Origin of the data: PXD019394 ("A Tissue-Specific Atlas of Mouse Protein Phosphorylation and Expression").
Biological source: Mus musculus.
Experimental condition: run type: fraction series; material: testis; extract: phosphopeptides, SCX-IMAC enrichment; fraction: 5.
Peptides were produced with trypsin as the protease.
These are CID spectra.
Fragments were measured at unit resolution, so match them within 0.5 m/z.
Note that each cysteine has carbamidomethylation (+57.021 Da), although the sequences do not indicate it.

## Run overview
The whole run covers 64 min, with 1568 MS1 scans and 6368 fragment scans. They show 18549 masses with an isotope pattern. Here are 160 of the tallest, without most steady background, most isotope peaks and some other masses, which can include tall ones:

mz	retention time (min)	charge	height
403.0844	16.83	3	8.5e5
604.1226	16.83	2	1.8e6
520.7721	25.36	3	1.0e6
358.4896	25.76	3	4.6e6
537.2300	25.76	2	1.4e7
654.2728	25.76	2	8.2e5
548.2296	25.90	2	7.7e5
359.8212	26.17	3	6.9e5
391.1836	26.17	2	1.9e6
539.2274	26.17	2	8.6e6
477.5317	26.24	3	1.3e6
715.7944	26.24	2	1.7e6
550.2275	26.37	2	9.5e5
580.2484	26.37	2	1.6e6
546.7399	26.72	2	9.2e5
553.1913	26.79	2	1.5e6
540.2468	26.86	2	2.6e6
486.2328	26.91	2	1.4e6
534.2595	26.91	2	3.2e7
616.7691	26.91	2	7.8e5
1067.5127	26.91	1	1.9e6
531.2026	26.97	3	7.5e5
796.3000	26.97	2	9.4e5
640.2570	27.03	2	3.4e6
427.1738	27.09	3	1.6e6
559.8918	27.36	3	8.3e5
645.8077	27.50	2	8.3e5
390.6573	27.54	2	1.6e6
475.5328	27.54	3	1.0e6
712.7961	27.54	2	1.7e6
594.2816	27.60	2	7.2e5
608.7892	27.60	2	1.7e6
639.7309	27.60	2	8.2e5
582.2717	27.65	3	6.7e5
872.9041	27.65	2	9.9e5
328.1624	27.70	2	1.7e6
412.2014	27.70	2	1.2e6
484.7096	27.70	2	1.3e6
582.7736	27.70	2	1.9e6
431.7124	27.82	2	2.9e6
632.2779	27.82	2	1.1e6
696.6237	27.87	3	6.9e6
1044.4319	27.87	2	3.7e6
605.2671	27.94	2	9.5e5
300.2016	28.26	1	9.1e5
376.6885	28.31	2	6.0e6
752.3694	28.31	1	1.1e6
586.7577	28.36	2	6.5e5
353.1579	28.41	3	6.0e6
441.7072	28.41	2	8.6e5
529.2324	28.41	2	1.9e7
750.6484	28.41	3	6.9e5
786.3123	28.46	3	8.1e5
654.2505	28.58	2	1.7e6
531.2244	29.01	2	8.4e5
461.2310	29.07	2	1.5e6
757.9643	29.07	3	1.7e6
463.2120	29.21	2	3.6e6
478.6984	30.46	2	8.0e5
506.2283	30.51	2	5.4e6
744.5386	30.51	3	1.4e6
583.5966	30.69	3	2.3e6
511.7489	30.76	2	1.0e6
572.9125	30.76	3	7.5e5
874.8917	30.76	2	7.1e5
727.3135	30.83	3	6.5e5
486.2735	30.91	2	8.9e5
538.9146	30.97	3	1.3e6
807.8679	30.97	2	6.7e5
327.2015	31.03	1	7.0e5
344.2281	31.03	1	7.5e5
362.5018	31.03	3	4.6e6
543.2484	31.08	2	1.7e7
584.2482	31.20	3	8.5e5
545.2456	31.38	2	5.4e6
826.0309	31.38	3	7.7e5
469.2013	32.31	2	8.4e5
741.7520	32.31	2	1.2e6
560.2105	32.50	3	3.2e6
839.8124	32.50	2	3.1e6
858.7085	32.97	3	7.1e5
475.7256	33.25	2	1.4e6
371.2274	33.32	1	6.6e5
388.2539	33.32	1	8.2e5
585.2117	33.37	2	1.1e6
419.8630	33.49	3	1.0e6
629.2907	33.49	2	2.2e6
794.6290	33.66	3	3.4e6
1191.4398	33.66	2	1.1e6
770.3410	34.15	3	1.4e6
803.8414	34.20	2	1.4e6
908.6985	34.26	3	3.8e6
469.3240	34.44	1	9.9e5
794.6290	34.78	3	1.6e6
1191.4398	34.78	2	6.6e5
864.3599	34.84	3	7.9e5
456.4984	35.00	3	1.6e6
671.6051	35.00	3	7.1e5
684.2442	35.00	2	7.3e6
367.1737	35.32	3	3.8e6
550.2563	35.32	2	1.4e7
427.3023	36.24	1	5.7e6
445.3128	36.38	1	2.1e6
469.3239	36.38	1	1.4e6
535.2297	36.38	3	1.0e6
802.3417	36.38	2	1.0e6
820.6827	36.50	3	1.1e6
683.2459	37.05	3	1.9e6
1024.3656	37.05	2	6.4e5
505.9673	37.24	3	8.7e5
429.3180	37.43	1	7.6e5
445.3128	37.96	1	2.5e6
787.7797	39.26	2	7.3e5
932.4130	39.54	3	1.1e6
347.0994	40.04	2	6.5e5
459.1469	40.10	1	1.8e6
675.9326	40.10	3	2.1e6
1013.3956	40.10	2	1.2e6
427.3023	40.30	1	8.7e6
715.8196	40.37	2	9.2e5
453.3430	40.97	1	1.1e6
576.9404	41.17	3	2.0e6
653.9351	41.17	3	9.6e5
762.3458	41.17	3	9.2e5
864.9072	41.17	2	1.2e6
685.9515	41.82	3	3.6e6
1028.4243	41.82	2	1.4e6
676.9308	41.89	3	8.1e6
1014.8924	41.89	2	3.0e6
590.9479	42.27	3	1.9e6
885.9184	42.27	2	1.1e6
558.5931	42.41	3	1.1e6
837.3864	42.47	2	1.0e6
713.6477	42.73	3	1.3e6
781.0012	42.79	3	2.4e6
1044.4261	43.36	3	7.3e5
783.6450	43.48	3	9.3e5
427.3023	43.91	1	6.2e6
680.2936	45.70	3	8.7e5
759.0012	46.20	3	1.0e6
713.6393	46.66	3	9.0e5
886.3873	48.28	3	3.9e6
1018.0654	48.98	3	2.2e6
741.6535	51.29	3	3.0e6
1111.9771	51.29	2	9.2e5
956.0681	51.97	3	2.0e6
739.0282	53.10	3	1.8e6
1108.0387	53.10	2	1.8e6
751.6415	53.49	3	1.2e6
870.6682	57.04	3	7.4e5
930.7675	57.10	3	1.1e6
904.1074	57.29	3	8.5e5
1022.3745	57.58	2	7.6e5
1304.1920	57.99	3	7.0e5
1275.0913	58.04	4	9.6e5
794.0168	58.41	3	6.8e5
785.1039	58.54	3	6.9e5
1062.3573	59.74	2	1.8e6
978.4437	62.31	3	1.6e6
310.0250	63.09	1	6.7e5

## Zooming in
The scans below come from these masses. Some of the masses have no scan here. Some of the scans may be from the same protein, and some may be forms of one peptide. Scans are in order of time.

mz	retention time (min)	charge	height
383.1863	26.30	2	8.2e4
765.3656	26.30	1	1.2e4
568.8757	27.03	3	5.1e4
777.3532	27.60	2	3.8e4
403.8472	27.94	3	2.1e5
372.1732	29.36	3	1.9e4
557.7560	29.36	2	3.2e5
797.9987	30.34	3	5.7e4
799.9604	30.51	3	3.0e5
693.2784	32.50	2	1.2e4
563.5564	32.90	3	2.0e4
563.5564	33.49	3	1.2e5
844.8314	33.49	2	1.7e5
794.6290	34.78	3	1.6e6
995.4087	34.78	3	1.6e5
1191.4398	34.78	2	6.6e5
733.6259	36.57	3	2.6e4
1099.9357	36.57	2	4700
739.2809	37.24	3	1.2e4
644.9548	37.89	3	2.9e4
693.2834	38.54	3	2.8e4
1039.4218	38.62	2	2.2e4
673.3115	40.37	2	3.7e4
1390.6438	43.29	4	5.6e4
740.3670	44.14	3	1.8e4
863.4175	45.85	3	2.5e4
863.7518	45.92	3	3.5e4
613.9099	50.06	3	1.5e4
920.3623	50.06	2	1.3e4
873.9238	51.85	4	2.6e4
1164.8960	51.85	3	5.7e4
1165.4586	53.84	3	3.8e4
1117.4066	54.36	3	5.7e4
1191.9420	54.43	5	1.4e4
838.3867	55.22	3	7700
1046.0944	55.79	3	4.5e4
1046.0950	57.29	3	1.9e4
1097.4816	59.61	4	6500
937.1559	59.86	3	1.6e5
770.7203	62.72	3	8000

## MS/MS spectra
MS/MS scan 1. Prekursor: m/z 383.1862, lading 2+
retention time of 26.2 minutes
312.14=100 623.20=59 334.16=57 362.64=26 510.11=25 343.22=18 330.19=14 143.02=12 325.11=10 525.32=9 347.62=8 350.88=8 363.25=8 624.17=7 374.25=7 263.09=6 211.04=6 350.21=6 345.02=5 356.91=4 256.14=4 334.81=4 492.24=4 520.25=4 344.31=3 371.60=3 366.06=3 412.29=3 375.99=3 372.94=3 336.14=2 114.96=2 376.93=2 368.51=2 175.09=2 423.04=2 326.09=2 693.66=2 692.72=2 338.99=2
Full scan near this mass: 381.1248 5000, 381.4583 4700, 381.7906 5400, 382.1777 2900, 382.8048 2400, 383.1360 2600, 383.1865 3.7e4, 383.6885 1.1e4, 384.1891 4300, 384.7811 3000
What it could be:
- AALS[Phospho]PAR (prob. 0.90)
- AAIS[Phospho]APR (prob. 0.10)
Fragment matches (top candidate): 114.96 [a2]; 143.02 [b2]; 175.09 [y1]; 256.14 [b3]; 263.09 [y5-H3PO4^2]; 312.14 [y5^2]; 325.11 [b4-H3PO4 or y3-H2O]; 334.16 [prec-H3PO4^2]; 343.22 [y3]; 347.62 [y6^2]; 374.25 [prec-H2O^2]; 412.29 [y4-H3PO4]; 423.04 [b4]; 510.11 [y4]; 520.25 [b5]; 525.32 [y5-H3PO4]; 623.20 [y5]; 624.17 [y5 M+1]

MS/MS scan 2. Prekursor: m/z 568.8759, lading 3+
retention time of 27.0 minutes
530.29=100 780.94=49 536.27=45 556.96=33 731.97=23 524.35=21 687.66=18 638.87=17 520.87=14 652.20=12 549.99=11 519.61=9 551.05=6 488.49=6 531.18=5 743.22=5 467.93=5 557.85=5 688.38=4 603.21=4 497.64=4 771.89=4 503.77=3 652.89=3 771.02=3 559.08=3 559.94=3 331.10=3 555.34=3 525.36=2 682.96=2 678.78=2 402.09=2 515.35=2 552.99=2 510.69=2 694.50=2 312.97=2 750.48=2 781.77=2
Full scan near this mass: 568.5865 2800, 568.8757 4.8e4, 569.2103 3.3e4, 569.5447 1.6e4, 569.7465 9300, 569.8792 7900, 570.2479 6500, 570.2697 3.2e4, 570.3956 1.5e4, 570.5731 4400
What it could be:
- GSGEAS[Phospho]SDSIDHS[Phospho]PAK (prob. 0.50)
- GSGEASS[Phospho]DSIDHS[Phospho]PAK (prob. 0.25)
Fragment matches (top candidate): 331.10 [b4]; 402.09 [b5]; 467.93 [y8^2]; 519.61 [y10-H3PO4^2]; 520.87 [y14^3]; 536.27 [prec-H3PO4^3]; 549.99 [y15^3]; 638.87 [y12-H3PO4^2]; 652.20 [y11^2]; 687.66 [y12^2]; 731.97 [y14-H3PO4^2]; 780.94 [y14^2]

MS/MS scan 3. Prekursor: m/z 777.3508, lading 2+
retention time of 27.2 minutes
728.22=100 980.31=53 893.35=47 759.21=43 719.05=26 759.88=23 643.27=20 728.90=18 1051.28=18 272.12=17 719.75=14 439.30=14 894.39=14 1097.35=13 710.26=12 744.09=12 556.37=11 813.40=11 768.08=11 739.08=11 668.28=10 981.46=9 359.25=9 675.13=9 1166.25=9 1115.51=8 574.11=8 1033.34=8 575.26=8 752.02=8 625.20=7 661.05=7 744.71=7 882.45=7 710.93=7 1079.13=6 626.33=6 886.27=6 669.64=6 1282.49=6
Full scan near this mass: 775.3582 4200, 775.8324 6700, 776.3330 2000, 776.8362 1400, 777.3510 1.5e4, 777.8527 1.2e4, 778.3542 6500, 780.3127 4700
What it could be:
- VSTSQASPQSAAS[Phospho]PR (prob. 0.90)
- VSTSQASPQS[Phospho]AASPR (prob. 0.05)
Fragment matches (top candidate): 272.12 [y2]; 439.30 [y3]; 556.37 [b6-H2O]; 574.11 [b6]; 643.27 [b7-H2O]; 661.05 [b7]; 668.28 [y6]; 719.05 [y14-H2O^2]; 728.22 [prec-H3PO4^2]; 768.08 [prec-H2O^2]; 882.45 [y9-H3PO4]; 886.27 [b9]; 893.35 [y8]; 894.39 [y8 M+1]; 980.31 [y9]; 981.46 [y9 M+1]; 1033.34 [y10-H2O]; 1051.28 [y10]; 1097.35 [b12-H2O]; 1115.51 [b12]; 1282.49 [b13]

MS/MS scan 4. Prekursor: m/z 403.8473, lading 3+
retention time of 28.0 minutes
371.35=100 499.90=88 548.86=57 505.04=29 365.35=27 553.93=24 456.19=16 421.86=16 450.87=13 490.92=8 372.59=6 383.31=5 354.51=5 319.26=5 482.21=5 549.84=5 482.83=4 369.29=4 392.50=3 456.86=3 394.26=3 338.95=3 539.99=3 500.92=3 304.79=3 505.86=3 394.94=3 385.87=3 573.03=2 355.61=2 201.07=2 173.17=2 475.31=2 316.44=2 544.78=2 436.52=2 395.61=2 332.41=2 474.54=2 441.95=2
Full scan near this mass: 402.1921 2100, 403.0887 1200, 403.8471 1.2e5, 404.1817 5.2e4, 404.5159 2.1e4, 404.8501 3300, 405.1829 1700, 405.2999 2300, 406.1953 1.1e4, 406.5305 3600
What it could be:
- LSS[Phospho]LRASTS[Phospho]K (prob. 0.50)
- LSS[Phospho]LRAS[Phospho]TSK (prob. 0.20)
- LSS[Phospho]LRAST[Phospho]SK (prob. 0.20)
Fragment matches (top candidate): 173.17 [a2]; 201.07 [b2]; 319.26 [b5^2]; 365.35 [y6^2]; 371.35 [prec-H3PO4^3]; 383.31 [b4-H3PO4]; 421.86 [y7^2]; 456.19 [y8-H3PO4^2]; 475.31 [y5-H3PO4]; 499.90 [y9-H3PO4^2]; 505.04 [y8^2]; 548.86 [y9^2]

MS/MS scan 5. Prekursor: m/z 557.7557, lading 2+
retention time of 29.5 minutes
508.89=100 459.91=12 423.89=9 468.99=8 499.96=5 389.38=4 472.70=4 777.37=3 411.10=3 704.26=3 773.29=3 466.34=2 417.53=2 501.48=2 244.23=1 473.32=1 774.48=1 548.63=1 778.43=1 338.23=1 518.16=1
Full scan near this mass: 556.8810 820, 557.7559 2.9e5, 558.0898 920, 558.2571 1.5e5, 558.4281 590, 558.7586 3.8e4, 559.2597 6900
What it could be:
- LGS[Phospho]PIRS[Phospho]PK (prob. 0.99)
Fragment matches: 244.23 [y2]; 389.38 [y6^2]; 411.10 [y3]; 423.89 [y7-H3PO4^2]; 472.70 [y7^2]; 508.89 [prec-H3PO4^2]; 704.26 [b6]; 773.29 [b7-H3PO4]; 774.48 [b7-H3PO4 M+1]; 777.37 [y6]; 778.43 [y6 M+1]

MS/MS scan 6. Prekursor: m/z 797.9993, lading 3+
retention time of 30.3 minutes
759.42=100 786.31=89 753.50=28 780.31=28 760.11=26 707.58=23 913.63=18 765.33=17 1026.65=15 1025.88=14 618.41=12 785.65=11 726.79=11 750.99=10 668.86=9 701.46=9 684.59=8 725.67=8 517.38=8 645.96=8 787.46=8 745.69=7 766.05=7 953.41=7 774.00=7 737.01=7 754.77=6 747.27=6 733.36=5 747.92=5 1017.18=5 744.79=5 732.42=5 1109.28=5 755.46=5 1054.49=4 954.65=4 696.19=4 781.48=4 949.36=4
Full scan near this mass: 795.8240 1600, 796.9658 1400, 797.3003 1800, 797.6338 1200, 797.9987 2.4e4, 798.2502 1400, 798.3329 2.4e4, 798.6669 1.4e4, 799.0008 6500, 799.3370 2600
What it could be:
- SSS[Phospho]PGAGGGHSTSTSTS[Phospho]PATTLQR (prob. 0.40)
- S[Phospho]SSPGAGGGHSTSTSTS[Phospho]PATTLQR (prob. 0.15)
- SS[Phospho]SPGAGGGHSTSTSTS[Phospho]PATTLQR (prob. 0.10)
Fragment matches (top candidate): 517.38 [y4]; 618.41 [y5]; 684.59 [y21^3]; 754.77 [b17-H3PO4^2]; 759.42 [y14^2]; 765.33 [prec-H3PO4^3]; 786.31 [y7]; 787.46 [y7 M+1]; 913.63 [y18^2]; 953.41 [y8]; 1025.88 [y21^2]; 1054.49 [y9]

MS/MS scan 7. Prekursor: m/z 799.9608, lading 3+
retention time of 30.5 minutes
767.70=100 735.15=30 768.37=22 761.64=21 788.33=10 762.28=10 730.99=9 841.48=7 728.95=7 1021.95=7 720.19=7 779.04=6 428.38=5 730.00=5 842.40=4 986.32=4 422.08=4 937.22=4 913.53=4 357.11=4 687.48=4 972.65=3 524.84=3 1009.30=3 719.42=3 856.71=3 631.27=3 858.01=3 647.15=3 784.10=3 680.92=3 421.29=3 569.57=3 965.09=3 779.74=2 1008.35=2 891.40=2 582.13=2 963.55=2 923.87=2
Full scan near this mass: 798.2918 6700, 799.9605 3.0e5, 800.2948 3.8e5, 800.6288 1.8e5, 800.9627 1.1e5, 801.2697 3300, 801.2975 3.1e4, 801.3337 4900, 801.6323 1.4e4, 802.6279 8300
What it could be:
- S[Phospho]GSEDEM[Oxidation]KDADES[Phospho]PGSGDAPLK (prob. 0.60)
- SGS[Phospho]EDEM[Oxidation]KDADES[Phospho]PGSGDAPLK (prob. 0.30)
Fragment matches (top candidate): 428.38 [y4]; 524.84 [b10-H3PO4^2]; 631.27 [b11^2]; 687.48 [y7]; 735.15 [y15-H3PO4^2]; 767.70 [prec-H3PO4^3]; 779.04 [b14-H3PO4^2]; 784.10 [y15^2]; 841.48 [y9]; 842.40 [y9 M+1]; 972.65 [b19-H3PO4^2]; 1008.35 [y10]

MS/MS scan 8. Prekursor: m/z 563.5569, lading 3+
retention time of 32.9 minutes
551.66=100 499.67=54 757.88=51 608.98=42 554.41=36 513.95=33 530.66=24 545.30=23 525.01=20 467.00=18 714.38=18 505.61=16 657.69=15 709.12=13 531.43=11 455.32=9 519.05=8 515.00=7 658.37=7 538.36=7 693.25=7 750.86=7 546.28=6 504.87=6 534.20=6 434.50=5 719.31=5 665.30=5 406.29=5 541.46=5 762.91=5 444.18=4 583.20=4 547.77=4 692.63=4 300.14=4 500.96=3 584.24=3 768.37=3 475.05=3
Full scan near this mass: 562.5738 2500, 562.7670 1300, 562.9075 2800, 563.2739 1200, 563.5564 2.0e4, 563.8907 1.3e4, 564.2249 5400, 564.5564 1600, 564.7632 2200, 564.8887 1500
What it could be:
- SSSLGS[Phospho]T[Phospho]PHEELER (prob. 0.99)
Fragment matches: 455.32 [y7^2]; 505.61 [y12^3]; 608.98 [y10-H3PO4^2]; 657.69 [y10^2]; 665.30 [y11-H3PO4^2]; 693.25 [b12^2]; 709.12 [b13-H3PO4^2 or y12-H3PO4^2]; 714.38 [y11^2]; 757.88 [y12^2 or b13^2]

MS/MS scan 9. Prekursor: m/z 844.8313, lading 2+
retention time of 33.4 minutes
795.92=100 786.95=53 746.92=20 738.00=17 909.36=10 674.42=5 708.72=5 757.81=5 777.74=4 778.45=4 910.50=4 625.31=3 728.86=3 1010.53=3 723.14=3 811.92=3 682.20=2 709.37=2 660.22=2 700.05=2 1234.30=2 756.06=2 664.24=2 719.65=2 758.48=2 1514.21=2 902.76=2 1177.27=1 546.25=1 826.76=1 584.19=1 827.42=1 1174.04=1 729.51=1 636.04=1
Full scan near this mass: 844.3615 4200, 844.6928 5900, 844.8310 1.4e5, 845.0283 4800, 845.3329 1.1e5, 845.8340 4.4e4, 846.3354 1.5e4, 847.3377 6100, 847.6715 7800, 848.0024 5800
What it could be:
- SSS[Phospho]LGS[Phospho]TPHEELER (prob. 0.60)
- SSS[Phospho]LGST[Phospho]PHEELER (prob. 0.20)
- S[Phospho]SSLGS[Phospho]TPHEELER (prob. 0.10)
Fragment matches (top candidate): 546.25 [y4]; 625.31 [y11-H3PO4^2]; 674.42 [y11^2]; 682.20 [b7-H3PO4]; 795.92 [prec-H3PO4^2]; 909.36 [y7]; 910.50 [y7 M+1]; 1010.53 [y8]; 1234.30 [y10]

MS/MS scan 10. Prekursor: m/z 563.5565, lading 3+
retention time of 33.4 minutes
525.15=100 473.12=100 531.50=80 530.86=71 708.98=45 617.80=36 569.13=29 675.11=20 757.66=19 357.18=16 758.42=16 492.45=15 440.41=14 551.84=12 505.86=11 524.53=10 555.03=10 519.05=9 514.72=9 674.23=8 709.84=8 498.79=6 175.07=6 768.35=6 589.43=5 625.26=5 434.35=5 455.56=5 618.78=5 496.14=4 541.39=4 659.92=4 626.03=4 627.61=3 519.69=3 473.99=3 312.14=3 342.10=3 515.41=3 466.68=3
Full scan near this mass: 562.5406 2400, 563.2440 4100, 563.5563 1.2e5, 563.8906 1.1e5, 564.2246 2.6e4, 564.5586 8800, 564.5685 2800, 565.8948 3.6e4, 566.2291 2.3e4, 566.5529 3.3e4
What it could be:
- SSS[Phospho]LGS[Phospho]TPHEELER (prob. 0.30)
- S[Phospho]SSLGS[Phospho]TPHEELER (prob. 0.20)
- SS[Phospho]SLGS[Phospho]TPHEELER (prob. 0.15)
- SSS[Phospho]LGST[Phospho]PHEELER (prob. 0.15)
Fragment matches (top candidate): 342.10 [b3]; 357.18 [b4-H3PO4]; 505.86 [y8^2]; 530.86 [prec-H3PO4^3]; 569.13 [y10-H3PO4^2]; 589.43 [y9^2]; 617.80 [y10^2]; 625.26 [y11-H3PO4^2]; 674.23 [y11^2]; 675.11 [y5]; 708.98 [b13-H3PO4^2 or y12-H3PO4^2]; 757.66 [y12^2 or b13^2]

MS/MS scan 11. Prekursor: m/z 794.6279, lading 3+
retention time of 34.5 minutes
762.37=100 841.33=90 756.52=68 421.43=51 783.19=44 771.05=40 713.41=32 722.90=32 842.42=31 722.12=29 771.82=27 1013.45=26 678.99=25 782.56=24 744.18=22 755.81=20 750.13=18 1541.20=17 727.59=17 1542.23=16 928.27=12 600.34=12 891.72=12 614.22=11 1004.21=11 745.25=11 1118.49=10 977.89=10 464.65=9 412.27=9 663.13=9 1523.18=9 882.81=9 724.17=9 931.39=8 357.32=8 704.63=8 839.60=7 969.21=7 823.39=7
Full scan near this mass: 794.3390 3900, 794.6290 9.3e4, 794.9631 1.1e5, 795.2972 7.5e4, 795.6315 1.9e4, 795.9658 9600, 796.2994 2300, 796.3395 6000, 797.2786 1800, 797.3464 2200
What it could be:
- S[Phospho]GS[Phospho]EDEMKDADESPGSGDAPLK (prob. 0.90)
Fragment matches: 357.32 [y3]; 421.43 [y9^2]; 464.65 [y10^2]; 600.34 [y6]; 614.22 [b11-H3PO4^2]; 663.13 [b11^2]; 722.12 [b13-H3PO4^2]; 727.59 [b12^2]; 744.18 [y8]; 745.25 [y8 M+1]; 762.37 [prec-H3PO4^3]; 771.05 [b13^2]; 823.39 [y9-H2O]; 841.33 [y9]; 842.42 [y9 M+1]; 882.81 [b16-H2O^2]; 891.72 [b16^2]; 928.27 [y10]; 931.39 [y18^2]; 977.89 [b18^2]; 1004.21 [b19-H2O^2]; 1013.45 [b19^2]; 1118.49 [b21^2]; 1523.18 [b13-H2O]; 1541.20 [b13]; 1542.23 [b13 M+1]

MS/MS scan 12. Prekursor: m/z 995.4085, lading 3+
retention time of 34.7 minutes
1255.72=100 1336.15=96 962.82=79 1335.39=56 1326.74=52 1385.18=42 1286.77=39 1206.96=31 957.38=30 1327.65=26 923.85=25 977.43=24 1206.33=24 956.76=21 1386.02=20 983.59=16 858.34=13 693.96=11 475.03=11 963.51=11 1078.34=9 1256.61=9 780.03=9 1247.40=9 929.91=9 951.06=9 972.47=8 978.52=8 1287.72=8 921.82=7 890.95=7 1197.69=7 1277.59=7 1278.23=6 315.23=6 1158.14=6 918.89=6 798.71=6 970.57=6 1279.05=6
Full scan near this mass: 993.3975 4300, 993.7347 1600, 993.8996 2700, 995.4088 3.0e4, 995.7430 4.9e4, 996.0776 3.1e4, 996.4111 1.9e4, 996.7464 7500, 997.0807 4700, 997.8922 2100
What it could be:
- NTVCPEQSES[Phospho]LTGDS[Phospho]GEEETKAGGITK (prob. 0.15)
- NTVCPEQSES[Phospho]LTGDSGEEETKAGGIT[Phospho]K (prob. 0.15)
- NTVCPEQSES[Phospho]LTGDSGEEET[Phospho]KAGGITK (prob. 0.10)
- NTVCPEQS[Phospho]ESLTGDS[Phospho]GEEETKAGGITK (prob. 0.10)
Fragment matches (top candidate): 315.23 [b3]; 475.03 [b4 or y5]; 693.96 [y13^2]; 780.03 [y15^2]; 858.34 [y24-H3PO4^3]; 921.82 [y18-H3PO4^2]; 923.85 [y25^3]; 957.38 [y26^3]; 962.82 [prec-H3PO4^3]; 970.57 [y18^2]; 1078.34 [y20^2]; 1158.14 [y22-H3PO4^2]; 1206.96 [y22^2]; 1255.72 [y23^2 or b22^2]; 1286.77 [y24-H3PO4^2]; 1326.74 [y24-H2O^2]; 1335.39 [y24^2]; 1385.18 [y25^2]

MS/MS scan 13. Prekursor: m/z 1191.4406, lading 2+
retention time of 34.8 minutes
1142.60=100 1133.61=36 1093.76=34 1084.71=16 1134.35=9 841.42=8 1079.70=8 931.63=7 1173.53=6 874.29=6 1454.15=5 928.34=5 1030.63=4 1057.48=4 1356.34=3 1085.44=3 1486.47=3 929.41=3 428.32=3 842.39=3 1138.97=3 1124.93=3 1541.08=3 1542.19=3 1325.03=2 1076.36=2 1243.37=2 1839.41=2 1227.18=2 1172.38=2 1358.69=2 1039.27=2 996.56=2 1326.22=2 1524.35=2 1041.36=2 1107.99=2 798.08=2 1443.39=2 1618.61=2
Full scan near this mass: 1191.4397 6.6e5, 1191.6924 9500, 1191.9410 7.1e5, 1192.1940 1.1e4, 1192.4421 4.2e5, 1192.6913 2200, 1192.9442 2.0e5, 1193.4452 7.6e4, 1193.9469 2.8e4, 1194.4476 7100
Same neutral mass as scan 11, in a different charge state and at about the same time. Recurring here: that scan's b13, y9 and y10.
What it could be:
- S[Phospho]GS[Phospho]EDEMKDADESPGSGDAPLK (prob. 0.99)
Fragment matches: 428.32 [y4]; 798.08 [b7-H3PO4]; 841.42 [y9]; 842.39 [y9 M+1]; 928.34 [y10]; 929.41 [y10 M+1]; 1039.27 [y11-H2O]; 1041.36 [b9-H3PO4]; 1057.48 [y11]; 1138.97 [b9]; 1142.60 [prec-H3PO4^2]; 1172.38 [y12]; 1227.18 [b11-H3PO4]; 1243.37 [y13]; 1325.03 [b11]; 1326.22 [b11 M+1]; 1356.34 [b12-H3PO4]; 1443.39 [b13-H3PO4]; 1454.15 [b12]; 1486.47 [y15]; 1524.35 [b13-NH3]; 1541.08 [b13]; 1542.19 [b13 M+1]; 1839.41 [b17]

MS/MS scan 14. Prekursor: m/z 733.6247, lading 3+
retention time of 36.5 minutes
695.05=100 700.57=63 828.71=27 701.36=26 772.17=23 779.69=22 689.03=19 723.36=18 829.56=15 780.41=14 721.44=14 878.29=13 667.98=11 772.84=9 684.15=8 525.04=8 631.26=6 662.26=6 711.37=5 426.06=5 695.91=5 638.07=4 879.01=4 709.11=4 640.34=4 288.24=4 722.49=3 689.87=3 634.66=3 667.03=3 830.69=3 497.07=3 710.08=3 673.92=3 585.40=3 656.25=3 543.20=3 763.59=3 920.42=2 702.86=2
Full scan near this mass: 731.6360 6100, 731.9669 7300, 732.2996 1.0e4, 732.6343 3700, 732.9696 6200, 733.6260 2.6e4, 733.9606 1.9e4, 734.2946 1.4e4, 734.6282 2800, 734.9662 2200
What it could be:
- EANEVLS[Phospho]DS[Phospho]AGEDHPAELR (prob. 0.90)
Fragment matches: 288.24 [y2]; 543.20 [b5]; 585.40 [y5]; 631.26 [y11^2]; 656.25 [b6]; 689.03 [y12^2]; 700.57 [prec-H3PO4^3]; 723.36 [y13-H3PO4^2]; 772.17 [y13^2]; 779.69 [y14-H3PO4^2]; 828.71 [y14^2]; 878.29 [y15^2]; 920.42 [b8-H2O]

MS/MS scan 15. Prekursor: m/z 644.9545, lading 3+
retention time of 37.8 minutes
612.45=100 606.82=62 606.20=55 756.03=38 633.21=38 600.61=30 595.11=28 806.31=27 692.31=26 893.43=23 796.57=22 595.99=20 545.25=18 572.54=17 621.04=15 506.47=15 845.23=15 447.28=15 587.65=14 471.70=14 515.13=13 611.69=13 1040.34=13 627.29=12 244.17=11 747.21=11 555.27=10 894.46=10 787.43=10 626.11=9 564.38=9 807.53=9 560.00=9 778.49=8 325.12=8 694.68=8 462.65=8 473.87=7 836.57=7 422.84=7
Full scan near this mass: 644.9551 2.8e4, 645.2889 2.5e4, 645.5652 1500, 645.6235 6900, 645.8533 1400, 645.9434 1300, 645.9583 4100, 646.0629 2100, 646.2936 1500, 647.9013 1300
What it could be:
- GPST[Phospho]PKS[Phospho]PGASNFSTLPK (prob. 0.45)
- GPS[Phospho]TPKS[Phospho]PGASNFSTLPK (prob. 0.40)
Fragment matches (top candidate): 244.17 [y2]; 325.12 [b4-H3PO4]; 447.28 [y8^2]; 473.87 [y9-H2O^2]; 515.13 [b11-H3PO4^2]; 545.25 [y5]; 555.27 [b11-H2O^2]; 560.00 [y11^2]; 564.38 [b11^2]; 572.54 [b12-H3PO4^2]; 612.45 [prec-H3PO4^3]; 621.04 [b12^2]; 626.11 [y17^3]; 692.31 [y6]; 694.68 [b13^2]; 756.03 [y14^2]; 796.57 [b16-H3PO4^2]; 806.31 [y7]; 836.57 [b16-H2O^2]; 845.23 [b16^2 or b17-H3PO4^2]; 893.43 [y8]; 894.46 [y8 M+1]; 1040.34 [b10]

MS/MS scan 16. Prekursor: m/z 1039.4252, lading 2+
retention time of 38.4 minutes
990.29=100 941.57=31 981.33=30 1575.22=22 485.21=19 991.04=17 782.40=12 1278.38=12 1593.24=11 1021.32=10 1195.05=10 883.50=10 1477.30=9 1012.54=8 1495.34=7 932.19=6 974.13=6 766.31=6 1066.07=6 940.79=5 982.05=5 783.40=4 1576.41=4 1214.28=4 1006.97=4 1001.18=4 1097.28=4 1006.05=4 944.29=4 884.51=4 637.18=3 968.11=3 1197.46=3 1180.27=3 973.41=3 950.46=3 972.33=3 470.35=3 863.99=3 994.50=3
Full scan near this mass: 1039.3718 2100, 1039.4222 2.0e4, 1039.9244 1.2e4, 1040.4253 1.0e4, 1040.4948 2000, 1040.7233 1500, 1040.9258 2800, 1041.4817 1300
What it could be:
- RDS[Phospho]ES[Phospho]ESDETPTVPQLK (prob. 0.90)
Fragment matches: 485.21 [y4]; 637.18 [b5-H3PO4]; 766.31 [b6-H3PO4]; 782.40 [y7]; 783.40 [y7 M+1]; 863.99 [b6]; 883.50 [y8]; 884.51 [y8 M+1]; 968.11 [b8-H3PO4]; 990.29 [prec-H3PO4^2]; 994.50 [y9-H2O]; 1012.54 [y9]; 1066.07 [b8]; 1097.28 [b9-H3PO4]; 1195.05 [b9]; 1197.46 [y11-NH3]; 1278.38 [b10-H2O]; 1477.30 [b12-NH3]; 1495.34 [b13-H3PO4]; 1575.22 [b13-H2O]; 1593.24 [b13]

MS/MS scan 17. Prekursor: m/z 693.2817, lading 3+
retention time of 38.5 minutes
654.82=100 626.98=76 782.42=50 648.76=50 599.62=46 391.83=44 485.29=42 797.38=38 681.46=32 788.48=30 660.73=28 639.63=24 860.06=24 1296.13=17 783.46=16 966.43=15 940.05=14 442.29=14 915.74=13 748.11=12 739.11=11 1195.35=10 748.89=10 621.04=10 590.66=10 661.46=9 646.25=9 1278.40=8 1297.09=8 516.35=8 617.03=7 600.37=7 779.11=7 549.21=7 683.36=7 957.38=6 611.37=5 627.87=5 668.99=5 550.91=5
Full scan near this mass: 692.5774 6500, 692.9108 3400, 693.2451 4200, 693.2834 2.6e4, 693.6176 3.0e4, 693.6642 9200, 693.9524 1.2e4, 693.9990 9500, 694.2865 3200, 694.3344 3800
What it could be:
- RDSES[Phospho]ES[Phospho]DETPTVPQLK (prob. 0.40)
- RDS[Phospho]ESES[Phospho]DETPTVPQLK (prob. 0.30)
- RDS[Phospho]ES[Phospho]ESDETPTVPQLK (prob. 0.20)
Fragment matches (top candidate): 391.83 [y7^2]; 442.29 [y8^2]; 485.29 [y4]; 549.21 [b9-H3PO4^2]; 599.62 [b10-H3PO4^2]; 648.76 [b10^2]; 660.73 [prec-H3PO4^3]; 739.11 [b12-H2O^2 or b12-NH3^2]; 748.11 [b12^2 or b13-H3PO4^2]; 782.42 [y7]; 783.46 [y7 M+1]; 788.48 [b13-H2O^2]; 797.38 [b13^2]; 957.38 [b16-H2O^2]; 966.43 [b16^2]; 1195.35 [b9]; 1278.40 [b10-H2O]; 1296.13 [b10]; 1297.09 [b10 M+1]

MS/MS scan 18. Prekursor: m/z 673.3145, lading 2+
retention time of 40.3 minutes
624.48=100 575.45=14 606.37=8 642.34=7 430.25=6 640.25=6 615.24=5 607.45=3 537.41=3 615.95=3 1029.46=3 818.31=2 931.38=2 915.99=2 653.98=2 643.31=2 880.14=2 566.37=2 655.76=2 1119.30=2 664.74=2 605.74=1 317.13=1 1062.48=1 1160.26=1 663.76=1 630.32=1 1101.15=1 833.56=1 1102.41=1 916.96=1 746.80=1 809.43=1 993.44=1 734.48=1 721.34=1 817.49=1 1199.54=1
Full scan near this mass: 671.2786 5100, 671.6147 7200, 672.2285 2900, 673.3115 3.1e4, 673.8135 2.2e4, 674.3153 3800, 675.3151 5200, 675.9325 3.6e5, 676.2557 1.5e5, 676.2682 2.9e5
What it could be:
- KGS[Phospho]LAS[Phospho]PDLGLK (prob. 0.99)
Fragment matches: 430.25 [y4]; 537.41 [b5]; 606.37 [b6-H3PO4]; 607.45 [b6-H3PO4 M+1]; 624.48 [prec-H3PO4^2]; 642.34 [y6]; 643.31 [y6 M+1]; 818.31 [b8-H3PO4]; 931.38 [b9-H3PO4]; 1029.46 [b9]; 1062.48 [y10-H3PO4]

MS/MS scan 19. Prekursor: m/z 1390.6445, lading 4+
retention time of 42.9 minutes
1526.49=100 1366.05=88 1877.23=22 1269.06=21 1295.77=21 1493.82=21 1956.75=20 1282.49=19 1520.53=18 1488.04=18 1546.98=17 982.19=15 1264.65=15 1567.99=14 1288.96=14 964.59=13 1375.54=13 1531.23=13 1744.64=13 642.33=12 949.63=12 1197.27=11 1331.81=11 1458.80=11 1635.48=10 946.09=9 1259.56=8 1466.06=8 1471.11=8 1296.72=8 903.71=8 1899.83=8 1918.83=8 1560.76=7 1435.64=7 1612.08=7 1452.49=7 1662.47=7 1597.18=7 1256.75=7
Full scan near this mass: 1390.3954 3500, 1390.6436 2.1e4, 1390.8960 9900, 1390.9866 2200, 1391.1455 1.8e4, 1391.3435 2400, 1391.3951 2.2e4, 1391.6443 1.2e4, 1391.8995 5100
What it could be: unassigned

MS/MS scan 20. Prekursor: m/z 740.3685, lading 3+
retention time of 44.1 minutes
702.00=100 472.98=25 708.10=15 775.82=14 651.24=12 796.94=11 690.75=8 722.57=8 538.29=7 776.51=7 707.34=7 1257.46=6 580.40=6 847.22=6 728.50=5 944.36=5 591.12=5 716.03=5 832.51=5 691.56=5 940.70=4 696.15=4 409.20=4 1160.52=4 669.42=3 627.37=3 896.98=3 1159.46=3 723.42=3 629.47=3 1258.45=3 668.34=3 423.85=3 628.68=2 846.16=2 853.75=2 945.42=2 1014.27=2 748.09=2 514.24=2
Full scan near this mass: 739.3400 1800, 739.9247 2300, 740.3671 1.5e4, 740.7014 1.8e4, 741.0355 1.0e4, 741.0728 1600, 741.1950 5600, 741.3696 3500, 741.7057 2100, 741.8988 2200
What it could be:
- EPLSSINPQKT[Phospho]PPVLS[Phospho]PVR (prob. 0.98)
Fragment matches: 409.20 [b4-H2O]; 423.85 [y8-H3PO4^2]; 472.98 [y8^2]; 538.29 [y4]; 651.24 [y5]; 690.75 [y12-H3PO4^2]; 708.10 [prec-H3PO4^3]; 748.09 [y13-H3PO4^2]; 775.82 [b14-H2O^2]; 796.94 [y13^2]; 847.22 [y7]; 896.98 [y15^2]; 944.36 [y8]; 945.42 [y8 M+1]; 1257.46 [b11-H2O]; 1258.45 [b11-H2O M+1]

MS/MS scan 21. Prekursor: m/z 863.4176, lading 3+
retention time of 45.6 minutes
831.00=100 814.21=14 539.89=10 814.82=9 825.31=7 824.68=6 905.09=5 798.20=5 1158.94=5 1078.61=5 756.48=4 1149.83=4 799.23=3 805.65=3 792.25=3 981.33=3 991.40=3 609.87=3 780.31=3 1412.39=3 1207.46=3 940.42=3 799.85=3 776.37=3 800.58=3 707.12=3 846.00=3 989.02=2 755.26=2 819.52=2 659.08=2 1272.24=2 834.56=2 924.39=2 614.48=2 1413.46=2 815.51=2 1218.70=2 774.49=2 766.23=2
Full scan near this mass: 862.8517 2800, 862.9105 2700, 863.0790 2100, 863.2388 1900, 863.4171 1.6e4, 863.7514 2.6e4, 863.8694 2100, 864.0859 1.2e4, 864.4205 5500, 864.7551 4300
What it could be:
- GSGRSS[Phospho]PAPNPALAS[Phospho]PGPAQLQLVR (prob. 0.50)
- GS[Phospho]GRSSPAPNPALAS[Phospho]PGPAQLQLVR (prob. 0.20)
- GSGRS[Phospho]SPAPNPALAS[Phospho]PGPAQLQLVR (prob. 0.15)
Fragment matches (top candidate): 539.89 [y10^2]; 609.87 [y12-H3PO4^2]; 659.08 [y12^2]; 755.26 [b16-H3PO4^2]; 756.48 [y6]; 780.31 [b8]; 831.00 [prec-H3PO4^3]; 905.09 [y17^2]; 991.40 [b10]; 1078.61 [y10]; 1218.70 [y12-H3PO4]

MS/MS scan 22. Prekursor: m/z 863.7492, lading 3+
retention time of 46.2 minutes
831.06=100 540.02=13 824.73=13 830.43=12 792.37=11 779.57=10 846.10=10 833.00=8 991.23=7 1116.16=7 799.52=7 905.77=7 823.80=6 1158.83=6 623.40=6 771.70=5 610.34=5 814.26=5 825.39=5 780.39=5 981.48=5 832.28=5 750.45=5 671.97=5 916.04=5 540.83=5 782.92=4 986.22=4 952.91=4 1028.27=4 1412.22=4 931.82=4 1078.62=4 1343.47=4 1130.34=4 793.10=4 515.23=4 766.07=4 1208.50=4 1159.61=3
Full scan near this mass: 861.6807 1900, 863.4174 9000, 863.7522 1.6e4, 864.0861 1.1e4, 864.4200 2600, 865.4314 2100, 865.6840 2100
What it could be:
- GSGRSS[Phospho]PAPNPALAS[Phospho]PGPAQLQLVR as its M+1 isotope (prob. 0.65)
- GSGRS[Phospho]SPAPNPALAS[Phospho]PGPAQLQLVR as its M+1 isotope (prob. 0.15)
- GS[Phospho]GRSSPAPNPALAS[Phospho]PGPAQLQLVR as its M+1 isotope (prob. 0.15)
Fragment matches (top candidate): 515.23 [y4]; 540.02 [y10^2]; 750.45 [y15-H3PO4^2]; 799.52 [y15^2]; 824.73 [b17-NH3^2]; 831.06 [prec-H3PO4^3]; 981.48 [y9]; 991.23 [b10]; 1078.62 [y10]; 1116.16 [y21^2]; 1158.83 [b24-H3PO4^2]; 1343.47 [b14]

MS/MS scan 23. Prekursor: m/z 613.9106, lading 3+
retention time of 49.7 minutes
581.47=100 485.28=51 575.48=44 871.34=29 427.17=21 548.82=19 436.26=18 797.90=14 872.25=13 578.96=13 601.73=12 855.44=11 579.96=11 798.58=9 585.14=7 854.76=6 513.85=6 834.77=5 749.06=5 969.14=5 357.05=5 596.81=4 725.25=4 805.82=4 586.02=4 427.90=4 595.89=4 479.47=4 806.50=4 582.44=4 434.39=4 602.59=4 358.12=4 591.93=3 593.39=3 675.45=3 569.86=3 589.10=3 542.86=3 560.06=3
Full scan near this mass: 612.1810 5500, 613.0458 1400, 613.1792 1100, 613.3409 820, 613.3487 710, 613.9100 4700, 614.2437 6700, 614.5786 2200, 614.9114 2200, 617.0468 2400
What it could be:
- MNFVHIEPSFES[Phospho]S[Phospho]R (prob. 0.60)
- MNFVHIEPS[Phospho]FES[Phospho]SR (prob. 0.15)
- MNFVHIEPS[Phospho]FESS[Phospho]R (prob. 0.15)
Fragment matches (top candidate): 427.17 [b7-H2O^2]; 436.26 [b7^2 or y7-H3PO4^2]; 485.28 [y7^2]; 581.47 [prec-H3PO4^3]; 601.73 [b10^2]; 725.25 [b6-NH3]; 797.90 [y12^2]; 805.82 [y13-H3PO4^2]; 854.76 [y13^2]; 871.34 [b7]; 969.14 [y7]

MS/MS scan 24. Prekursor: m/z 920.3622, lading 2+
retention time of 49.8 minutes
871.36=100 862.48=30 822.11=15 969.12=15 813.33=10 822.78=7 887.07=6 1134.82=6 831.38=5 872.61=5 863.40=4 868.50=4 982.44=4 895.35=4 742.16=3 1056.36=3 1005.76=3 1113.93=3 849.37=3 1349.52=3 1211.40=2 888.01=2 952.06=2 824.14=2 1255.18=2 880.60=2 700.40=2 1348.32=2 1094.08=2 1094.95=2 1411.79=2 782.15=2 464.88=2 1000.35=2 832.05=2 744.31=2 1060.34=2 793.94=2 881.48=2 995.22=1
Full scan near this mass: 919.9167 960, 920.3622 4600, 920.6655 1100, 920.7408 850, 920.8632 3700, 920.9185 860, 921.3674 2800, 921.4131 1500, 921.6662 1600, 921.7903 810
What it could be:
- MNFVHIEPS[Phospho]FESS[Phospho]R (prob. 0.45)
- MNFVHIEPS[Phospho]FES[Phospho]SR (prob. 0.40)
- MNFVHIEPSFES[Phospho]S[Phospho]R (prob. 0.10)
Fragment matches (top candidate): 742.16 [b6]; 969.12 [y7]; 1000.35 [y8-H3PO4]; 1211.40 [y9]; 1349.52 [y11-H3PO4]

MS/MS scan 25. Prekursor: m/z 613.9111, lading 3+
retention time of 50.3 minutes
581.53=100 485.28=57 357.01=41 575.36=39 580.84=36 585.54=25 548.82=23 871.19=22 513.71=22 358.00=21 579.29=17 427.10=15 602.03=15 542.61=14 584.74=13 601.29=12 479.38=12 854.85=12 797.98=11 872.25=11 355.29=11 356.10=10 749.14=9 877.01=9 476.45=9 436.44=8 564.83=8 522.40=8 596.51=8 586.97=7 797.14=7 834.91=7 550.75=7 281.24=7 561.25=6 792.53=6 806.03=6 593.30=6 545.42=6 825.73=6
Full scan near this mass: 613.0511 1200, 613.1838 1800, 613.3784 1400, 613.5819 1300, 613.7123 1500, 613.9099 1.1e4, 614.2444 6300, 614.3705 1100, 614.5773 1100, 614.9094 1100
What it could be:
- MNFVHIEPSFES[Phospho]S[Phospho]R (prob. 0.30)
- MNFVHIEPS[Phospho]FES[Phospho]SR (prob. 0.30)
- MNFVHIEPS[Phospho]FESS[Phospho]R (prob. 0.25)
Fragment matches (top candidate): 436.44 [b7^2 or y7-H3PO4^2]; 581.53 [prec-H3PO4^3]; 602.03 [b10^2]; 797.98 [y12^2]; 806.03 [y13-H3PO4^2]; 854.85 [y13^2]; 871.19 [b7 or y7-H3PO4]

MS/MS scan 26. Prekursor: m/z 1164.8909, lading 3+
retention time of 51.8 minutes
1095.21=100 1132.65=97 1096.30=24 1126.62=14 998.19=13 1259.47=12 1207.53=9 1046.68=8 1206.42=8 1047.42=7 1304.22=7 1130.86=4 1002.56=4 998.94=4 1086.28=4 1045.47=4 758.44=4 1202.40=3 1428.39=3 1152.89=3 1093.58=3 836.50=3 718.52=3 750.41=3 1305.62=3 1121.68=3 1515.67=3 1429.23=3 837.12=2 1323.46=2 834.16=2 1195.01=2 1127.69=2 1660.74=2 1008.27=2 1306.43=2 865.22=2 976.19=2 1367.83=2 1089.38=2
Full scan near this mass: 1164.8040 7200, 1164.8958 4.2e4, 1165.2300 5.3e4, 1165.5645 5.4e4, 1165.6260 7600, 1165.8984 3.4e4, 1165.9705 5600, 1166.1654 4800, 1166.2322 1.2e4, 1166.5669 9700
What it could be:
- [Acetyl]-AEVES[Phospho]PLKLSGAPPPPEGVGGGHCSEISTELIR (prob. 0.90)
Fragment matches: 718.52 [y6]; 758.44 [y14^2]; 836.50 [y16^2]; 976.19 [b8]; 998.19 [y19^2]; 1046.68 [y20^2 or b21^2]; 1047.42 [y9]; 1089.38 [b9]; 1095.21 [y21^2]; 1132.65 [prec-H3PO4^3]; 1202.40 [y24^2]; 1206.42 [b12-H3PO4]; 1207.53 [y10]; 1259.47 [y25^2]; 1428.39 [y28^2]; 1515.67 [y14]

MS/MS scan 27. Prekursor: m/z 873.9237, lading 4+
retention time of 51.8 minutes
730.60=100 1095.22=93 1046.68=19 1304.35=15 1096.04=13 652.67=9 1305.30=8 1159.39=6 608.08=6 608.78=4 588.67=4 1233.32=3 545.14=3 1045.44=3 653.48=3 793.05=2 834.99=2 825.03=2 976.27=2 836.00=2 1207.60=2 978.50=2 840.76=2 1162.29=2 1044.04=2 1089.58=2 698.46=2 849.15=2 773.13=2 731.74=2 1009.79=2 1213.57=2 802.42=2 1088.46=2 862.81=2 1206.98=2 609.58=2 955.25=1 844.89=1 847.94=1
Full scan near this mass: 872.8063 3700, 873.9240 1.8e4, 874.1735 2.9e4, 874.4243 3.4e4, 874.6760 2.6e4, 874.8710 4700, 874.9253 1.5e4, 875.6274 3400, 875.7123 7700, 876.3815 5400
What it could be:
- [Acetyl]-AEVES[Phospho]PLKLSGAPPPPEGVGGGHCSEISTELIR (prob. 0.85)
Fragment matches: 545.14 [b9^2]; 588.67 [b10^2]; 652.67 [b12^2 or b13-H3PO4^2]; 730.60 [y21^3]; 976.27 [b8]; 1046.68 [y20^2 or b21^2]; 1095.22 [y21^2]; 1233.32 [b11]; 1304.35 [b12]; 1305.30 [b12 M+1]

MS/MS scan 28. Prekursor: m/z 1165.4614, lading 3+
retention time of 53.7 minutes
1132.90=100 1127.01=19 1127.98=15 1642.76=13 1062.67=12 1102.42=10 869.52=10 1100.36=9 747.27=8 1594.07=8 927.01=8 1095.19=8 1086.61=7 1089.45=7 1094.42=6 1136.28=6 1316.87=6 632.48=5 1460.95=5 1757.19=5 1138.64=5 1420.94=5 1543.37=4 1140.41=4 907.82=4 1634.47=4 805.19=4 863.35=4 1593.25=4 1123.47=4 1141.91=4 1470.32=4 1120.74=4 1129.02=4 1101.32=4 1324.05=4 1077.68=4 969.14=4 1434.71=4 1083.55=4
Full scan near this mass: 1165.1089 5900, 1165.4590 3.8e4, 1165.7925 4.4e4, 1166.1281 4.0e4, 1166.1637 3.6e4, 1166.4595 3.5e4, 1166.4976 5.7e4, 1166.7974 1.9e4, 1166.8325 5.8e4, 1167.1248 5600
What it could be:
- LPPTFFCGVCS[Phospho]DT[Phospho]DEDNGNGEDFQSELRK (prob. 0.65)
- LPPTFFCGVCS[Phospho]DTDEDNGNGEDFQS[Phospho]ELRK (prob. 0.10)
- LPPT[Phospho]FFCGVCS[Phospho]DTDEDNGNGEDFQSELRK (prob. 0.05)
Fragment matches (top candidate): 632.48 [y5]; 747.27 [y13^2]; 805.19 [y14^2]; 863.35 [b7]; 869.52 [y15^2]; 907.82 [y7]; 927.01 [y16^2]; 1123.47 [b20-H3PO4^2]; 1132.90 [prec-H3PO4^3]; 1316.87 [y22^2]; 1470.32 [y24^2]; 1594.07 [y26^2 or y27-H3PO4^2]; 1642.76 [b13 or y27^2]

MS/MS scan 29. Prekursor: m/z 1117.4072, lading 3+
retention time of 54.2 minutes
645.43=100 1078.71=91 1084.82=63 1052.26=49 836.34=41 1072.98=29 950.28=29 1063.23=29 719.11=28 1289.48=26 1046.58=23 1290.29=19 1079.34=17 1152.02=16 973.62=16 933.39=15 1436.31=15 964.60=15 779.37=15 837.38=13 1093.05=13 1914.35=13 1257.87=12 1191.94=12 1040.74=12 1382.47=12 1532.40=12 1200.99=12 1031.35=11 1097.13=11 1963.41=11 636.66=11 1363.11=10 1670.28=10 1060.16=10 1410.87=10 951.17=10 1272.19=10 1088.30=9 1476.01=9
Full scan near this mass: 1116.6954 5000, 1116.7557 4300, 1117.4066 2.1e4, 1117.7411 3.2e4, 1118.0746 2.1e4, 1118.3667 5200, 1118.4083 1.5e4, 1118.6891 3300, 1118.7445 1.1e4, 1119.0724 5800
What it could be:
- WTS[Phospho]DEEDKSS[Phospho]DDDDEFPELNGPFCAER (prob. 0.25)
- WTS[Phospho]DEEDKS[Phospho]SDDDDEFPELNGPFCAER (prob. 0.20)
- WTSDEEDKS[Phospho]S[Phospho]DDDDEFPELNGPFCAER (prob. 0.15)
- WT[Phospho]SDEEDKSS[Phospho]DDDDEFPELNGPFCAER (prob. 0.10)
Fragment matches (top candidate): 645.43 [y11^2]; 719.11 [y12^2]; 779.37 [y6]; 836.34 [y7]; 837.38 [y7 M+1]; 933.39 [y8-NH3 or y24-H3PO4^3]; 950.28 [y8]; 951.17 [y8 M+1]; 1031.35 [b16^2]; 1060.16 [b9-H3PO4]; 1063.23 [y9]; 1084.82 [prec-H3PO4^3]; 1088.30 [y18-NH3^2 or y18-H2O^2]; 1097.13 [y18^2]; 1152.02 [b19-H3PO4^2]; 1191.94 [b19-H2O^2]; 1200.99 [b19^2]; 1257.87 [b20^2]; 1289.48 [y11]; 1290.29 [y11 M+1]; 1436.31 [y12]; 1532.40 [y25^2]; 1670.28 [b13]; 1914.35 [b15]; 1963.41 [b16-H3PO4]

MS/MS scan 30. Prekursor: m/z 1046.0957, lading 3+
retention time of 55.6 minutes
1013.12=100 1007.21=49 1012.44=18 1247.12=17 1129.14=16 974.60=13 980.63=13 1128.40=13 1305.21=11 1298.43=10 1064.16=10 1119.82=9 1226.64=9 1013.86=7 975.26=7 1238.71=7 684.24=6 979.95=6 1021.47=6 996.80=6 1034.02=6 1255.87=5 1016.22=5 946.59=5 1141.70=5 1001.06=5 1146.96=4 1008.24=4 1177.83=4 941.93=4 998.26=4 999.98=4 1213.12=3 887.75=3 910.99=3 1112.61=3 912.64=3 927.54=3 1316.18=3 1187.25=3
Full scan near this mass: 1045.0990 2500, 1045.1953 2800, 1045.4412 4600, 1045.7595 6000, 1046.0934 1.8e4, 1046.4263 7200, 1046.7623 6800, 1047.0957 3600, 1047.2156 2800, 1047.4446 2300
What it could be:
- LDS[Phospho]MS[Phospho]SVEEDDYDTLTDIDSDKNVIR as its M+1 isotope (prob. 0.25)
- LDS[Phospho]MSS[Phospho]VEEDDYDTLTDIDSDKNVIR as its M+1 isotope (prob. 0.25)
- LDSMS[Phospho]S[Phospho]VEEDDYDTLTDIDSDKNVIR as its M+1 isotope (prob. 0.10)
Fragment matches (top candidate): 941.93 [y16^2]; 946.59 [y8]; 1013.12 [prec-H3PO4^3]; 1064.16 [y18^2]; 1119.82 [y19-H2O^2 or y19-NH3^2]; 1128.40 [y19^2]; 1305.21 [y22^2]

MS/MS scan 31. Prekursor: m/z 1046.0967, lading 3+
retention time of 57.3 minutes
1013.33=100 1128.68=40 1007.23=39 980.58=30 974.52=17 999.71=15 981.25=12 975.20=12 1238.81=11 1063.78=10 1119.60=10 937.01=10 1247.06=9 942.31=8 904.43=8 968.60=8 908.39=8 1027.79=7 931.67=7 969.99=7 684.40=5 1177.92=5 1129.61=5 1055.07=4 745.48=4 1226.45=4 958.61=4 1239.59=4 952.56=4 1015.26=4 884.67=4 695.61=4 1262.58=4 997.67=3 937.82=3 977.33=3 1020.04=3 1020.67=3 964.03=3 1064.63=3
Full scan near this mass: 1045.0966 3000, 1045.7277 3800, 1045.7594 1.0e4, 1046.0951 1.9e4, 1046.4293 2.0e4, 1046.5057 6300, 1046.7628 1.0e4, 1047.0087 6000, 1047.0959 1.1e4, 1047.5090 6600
What it could be:
- LDS[Phospho]MS[Phospho]SVEEDDYDTLTDIDSDKNVIR as its M+1 isotope (prob. 0.40)
- LDS[Phospho]MSS[Phospho]VEEDDYDTLTDIDSDKNVIR as its M+1 isotope (prob. 0.30)
- LDSMS[Phospho]S[Phospho]VEEDDYDTLTDIDSDKNVIR as its M+1 isotope (prob. 0.20)
Fragment matches (top candidate): 745.48 [y13^2]; 884.67 [y15^2]; 942.31 [y16^2]; 981.25 [b16^2 or a8]; 999.71 [y17^2]; 1013.33 [prec-H3PO4^3]; 1063.78 [y18^2]; 1119.60 [y19-H2O^2]; 1128.68 [y19^2]

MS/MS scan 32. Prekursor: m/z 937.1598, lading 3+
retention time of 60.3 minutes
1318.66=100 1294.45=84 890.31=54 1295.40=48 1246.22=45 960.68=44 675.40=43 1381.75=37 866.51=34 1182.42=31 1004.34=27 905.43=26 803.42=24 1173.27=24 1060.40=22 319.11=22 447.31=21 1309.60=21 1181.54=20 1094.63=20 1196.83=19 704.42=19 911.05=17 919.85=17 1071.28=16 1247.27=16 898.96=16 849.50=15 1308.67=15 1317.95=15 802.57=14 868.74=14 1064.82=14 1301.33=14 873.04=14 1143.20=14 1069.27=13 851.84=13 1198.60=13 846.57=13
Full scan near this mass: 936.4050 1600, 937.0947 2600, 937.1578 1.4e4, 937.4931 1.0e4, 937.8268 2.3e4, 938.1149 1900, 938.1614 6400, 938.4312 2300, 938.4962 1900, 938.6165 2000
What it could be:
- LPTPQLSLEDSISPLSAAVSQDIQGSR (prob. 0.90)
Fragment matches: 319.11 [y3]; 447.31 [y4]; 675.40 [y6]; 803.42 [y7]; 849.50 [y17-H2O^2]; 866.51 [b17-H2O^2]; 890.31 [y8]; 911.05 [b18^2]; 960.68 [b19^2]; 1004.34 [b20^2]; 1060.40 [y10]; 1094.63 [b10]; 1173.27 [b23-H2O^2]; 1181.54 [b11]; 1182.42 [b23^2]; 1246.22 [b24^2]; 1294.45 [b12]; 1295.40 [b12 M+1]; 1318.66 [b26^2]; 1381.75 [b13]

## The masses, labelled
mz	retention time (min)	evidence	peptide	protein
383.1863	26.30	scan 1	AALS[Phospho]PAR	Taf3
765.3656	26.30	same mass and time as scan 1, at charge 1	AALS[Phospho]PAR	Taf3
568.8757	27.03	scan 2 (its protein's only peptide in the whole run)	GSGEAS[Phospho]SDSIDHS[Phospho]PAK (uncertain)	Suv39h2, if the peptide is right (rests on one peptide)
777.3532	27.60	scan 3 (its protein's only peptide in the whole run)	VSTSQASPQSAAS[Phospho]PR (site uncertain)	Rb1cc1 (rests on one peptide)
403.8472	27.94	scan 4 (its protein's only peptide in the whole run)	LSS[Phospho]LRASTS[Phospho]K (site uncertain)	Rps6 (rests on one peptide)
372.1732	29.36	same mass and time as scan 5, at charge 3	LGS[Phospho]PIRS[Phospho]PK	Taf3
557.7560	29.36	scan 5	LGS[Phospho]PIRS[Phospho]PK	Taf3
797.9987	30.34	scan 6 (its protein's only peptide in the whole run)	SSS[Phospho]PGAGGGHSTSTSTS[Phospho]PATTLQR (only a guess)	Iqsec2, if the peptide is right (rests on one peptide)
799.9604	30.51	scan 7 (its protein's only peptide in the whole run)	S[Phospho]GSEDEM[Oxidation]KDADES[Phospho]PGSGDAPLK (site uncertain)	Clgn (rests on one peptide)
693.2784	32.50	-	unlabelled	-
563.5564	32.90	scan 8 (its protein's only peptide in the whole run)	SSSLGS[Phospho]T[Phospho]PHEELER	Eif4enif1 (rests on one peptide)
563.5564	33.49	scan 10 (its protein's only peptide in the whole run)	SSS[Phospho]LGS[Phospho]TPHEELER (only a guess)	Eif4enif1, if the peptide is right (rests on one peptide)
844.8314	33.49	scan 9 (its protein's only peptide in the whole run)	SSS[Phospho]LGS[Phospho]TPHEELER (site uncertain)	Eif4enif1 (rests on one peptide)
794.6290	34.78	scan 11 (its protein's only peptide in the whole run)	S[Phospho]GS[Phospho]EDEMKDADESPGSGDAPLK	Clgn (rests on one peptide)
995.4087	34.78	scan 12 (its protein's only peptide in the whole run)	NTVCPEQSES[Phospho]LTGDS[Phospho]GEEETKAGGITK (only a guess)	Znf687, if the peptide is right (rests on one peptide)
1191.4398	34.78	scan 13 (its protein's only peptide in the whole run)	S[Phospho]GS[Phospho]EDEMKDADESPGSGDAPLK	Clgn (rests on one peptide)
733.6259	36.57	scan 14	EANEVLS[Phospho]DS[Phospho]AGEDHPAELR	a variant or close relative of Morc2a
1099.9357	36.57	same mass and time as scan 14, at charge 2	EANEVLS[Phospho]DS[Phospho]AGEDHPAELR	a variant or close relative of Morc2a
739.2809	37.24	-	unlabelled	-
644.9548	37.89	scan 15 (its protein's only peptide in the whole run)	GPST[Phospho]PKS[Phospho]PGASNFSTLPK (site uncertain)	Usp15 (rests on one peptide)
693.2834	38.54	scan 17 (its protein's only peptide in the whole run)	RDSES[Phospho]ES[Phospho]DETPTVPQLK (site uncertain)	Dkc1 (rests on one peptide)
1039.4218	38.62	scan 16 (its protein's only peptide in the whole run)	RDS[Phospho]ES[Phospho]ESDETPTVPQLK	Dkc1 (rests on one peptide)
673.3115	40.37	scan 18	KGS[Phospho]LAS[Phospho]PDLGLK	Tdrd6
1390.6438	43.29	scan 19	unlabelled	-
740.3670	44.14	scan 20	EPLSSINPQKT[Phospho]PPVLS[Phospho]PVR	Taf3
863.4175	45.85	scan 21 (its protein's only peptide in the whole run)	GSGRSS[Phospho]PAPNPALAS[Phospho]PGPAQLQLVR (site uncertain)	Kank3 (rests on one peptide)
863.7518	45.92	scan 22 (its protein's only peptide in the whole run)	GSGRSS[Phospho]PAPNPALAS[Phospho]PGPAQLQLVR as its M+1 isotope (site uncertain)	Kank3 (rests on one peptide)
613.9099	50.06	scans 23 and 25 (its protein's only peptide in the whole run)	MNFVHIEPSFES[Phospho]S[Phospho]R (site uncertain)	Hormad2 (rests on one peptide)
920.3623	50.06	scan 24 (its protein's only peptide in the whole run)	MNFVHIEPS[Phospho]FESS[Phospho]R (site uncertain)	Hormad2 (rests on one peptide)
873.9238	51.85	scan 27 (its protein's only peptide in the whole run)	[Acetyl]-AEVES[Phospho]PLKLSGAPPPPEGVGGGHCSEISTELIR	Cog4 (rests on one peptide)
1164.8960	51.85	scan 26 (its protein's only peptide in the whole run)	[Acetyl]-AEVES[Phospho]PLKLSGAPPPPEGVGGGHCSEISTELIR	Cog4 (rests on one peptide)
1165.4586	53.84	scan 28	LPPTFFCGVCS[Phospho]DT[Phospho]DEDNGNGEDFQSELRK (uncertain)	Ranbp2, if the peptide is right
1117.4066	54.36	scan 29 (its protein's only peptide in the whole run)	WTS[Phospho]DEEDKSS[Phospho]DDDDEFPELNGPFCAER (only a guess)	Lrrc46, if the peptide is right (rests on one peptide)
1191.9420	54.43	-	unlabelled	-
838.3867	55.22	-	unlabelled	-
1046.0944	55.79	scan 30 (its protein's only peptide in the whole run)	LDS[Phospho]MS[Phospho]SVEEDDYDTLTDIDSDKNVIR as its M+1 isotope (only a guess)	Sidt2, if the peptide is right (rests on one peptide)
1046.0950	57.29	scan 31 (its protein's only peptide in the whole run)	LDS[Phospho]MS[Phospho]SVEEDDYDTLTDIDSDKNVIR as its M+1 isotope (site uncertain)	Sidt2 (rests on one peptide)
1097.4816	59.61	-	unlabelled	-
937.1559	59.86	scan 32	LPTPQLSLEDSISPLSAAVSQDIQGSR	Tdrd6
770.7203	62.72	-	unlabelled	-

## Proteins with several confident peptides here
- Scans 1, 5 and 20: 3 peptides of Transcription initiation factor TFIID subunit 3 (Taf3, Q5HZG4). These scans cover residues 214-232 and 288-303 of its 932 residues.
- Scans 18 and 32: 2 peptides of Tudor domain-containing protein 6 (Tdrd6, P61407). These scans cover residues 1721-1732 and 1913-1939 of its 2134 residues.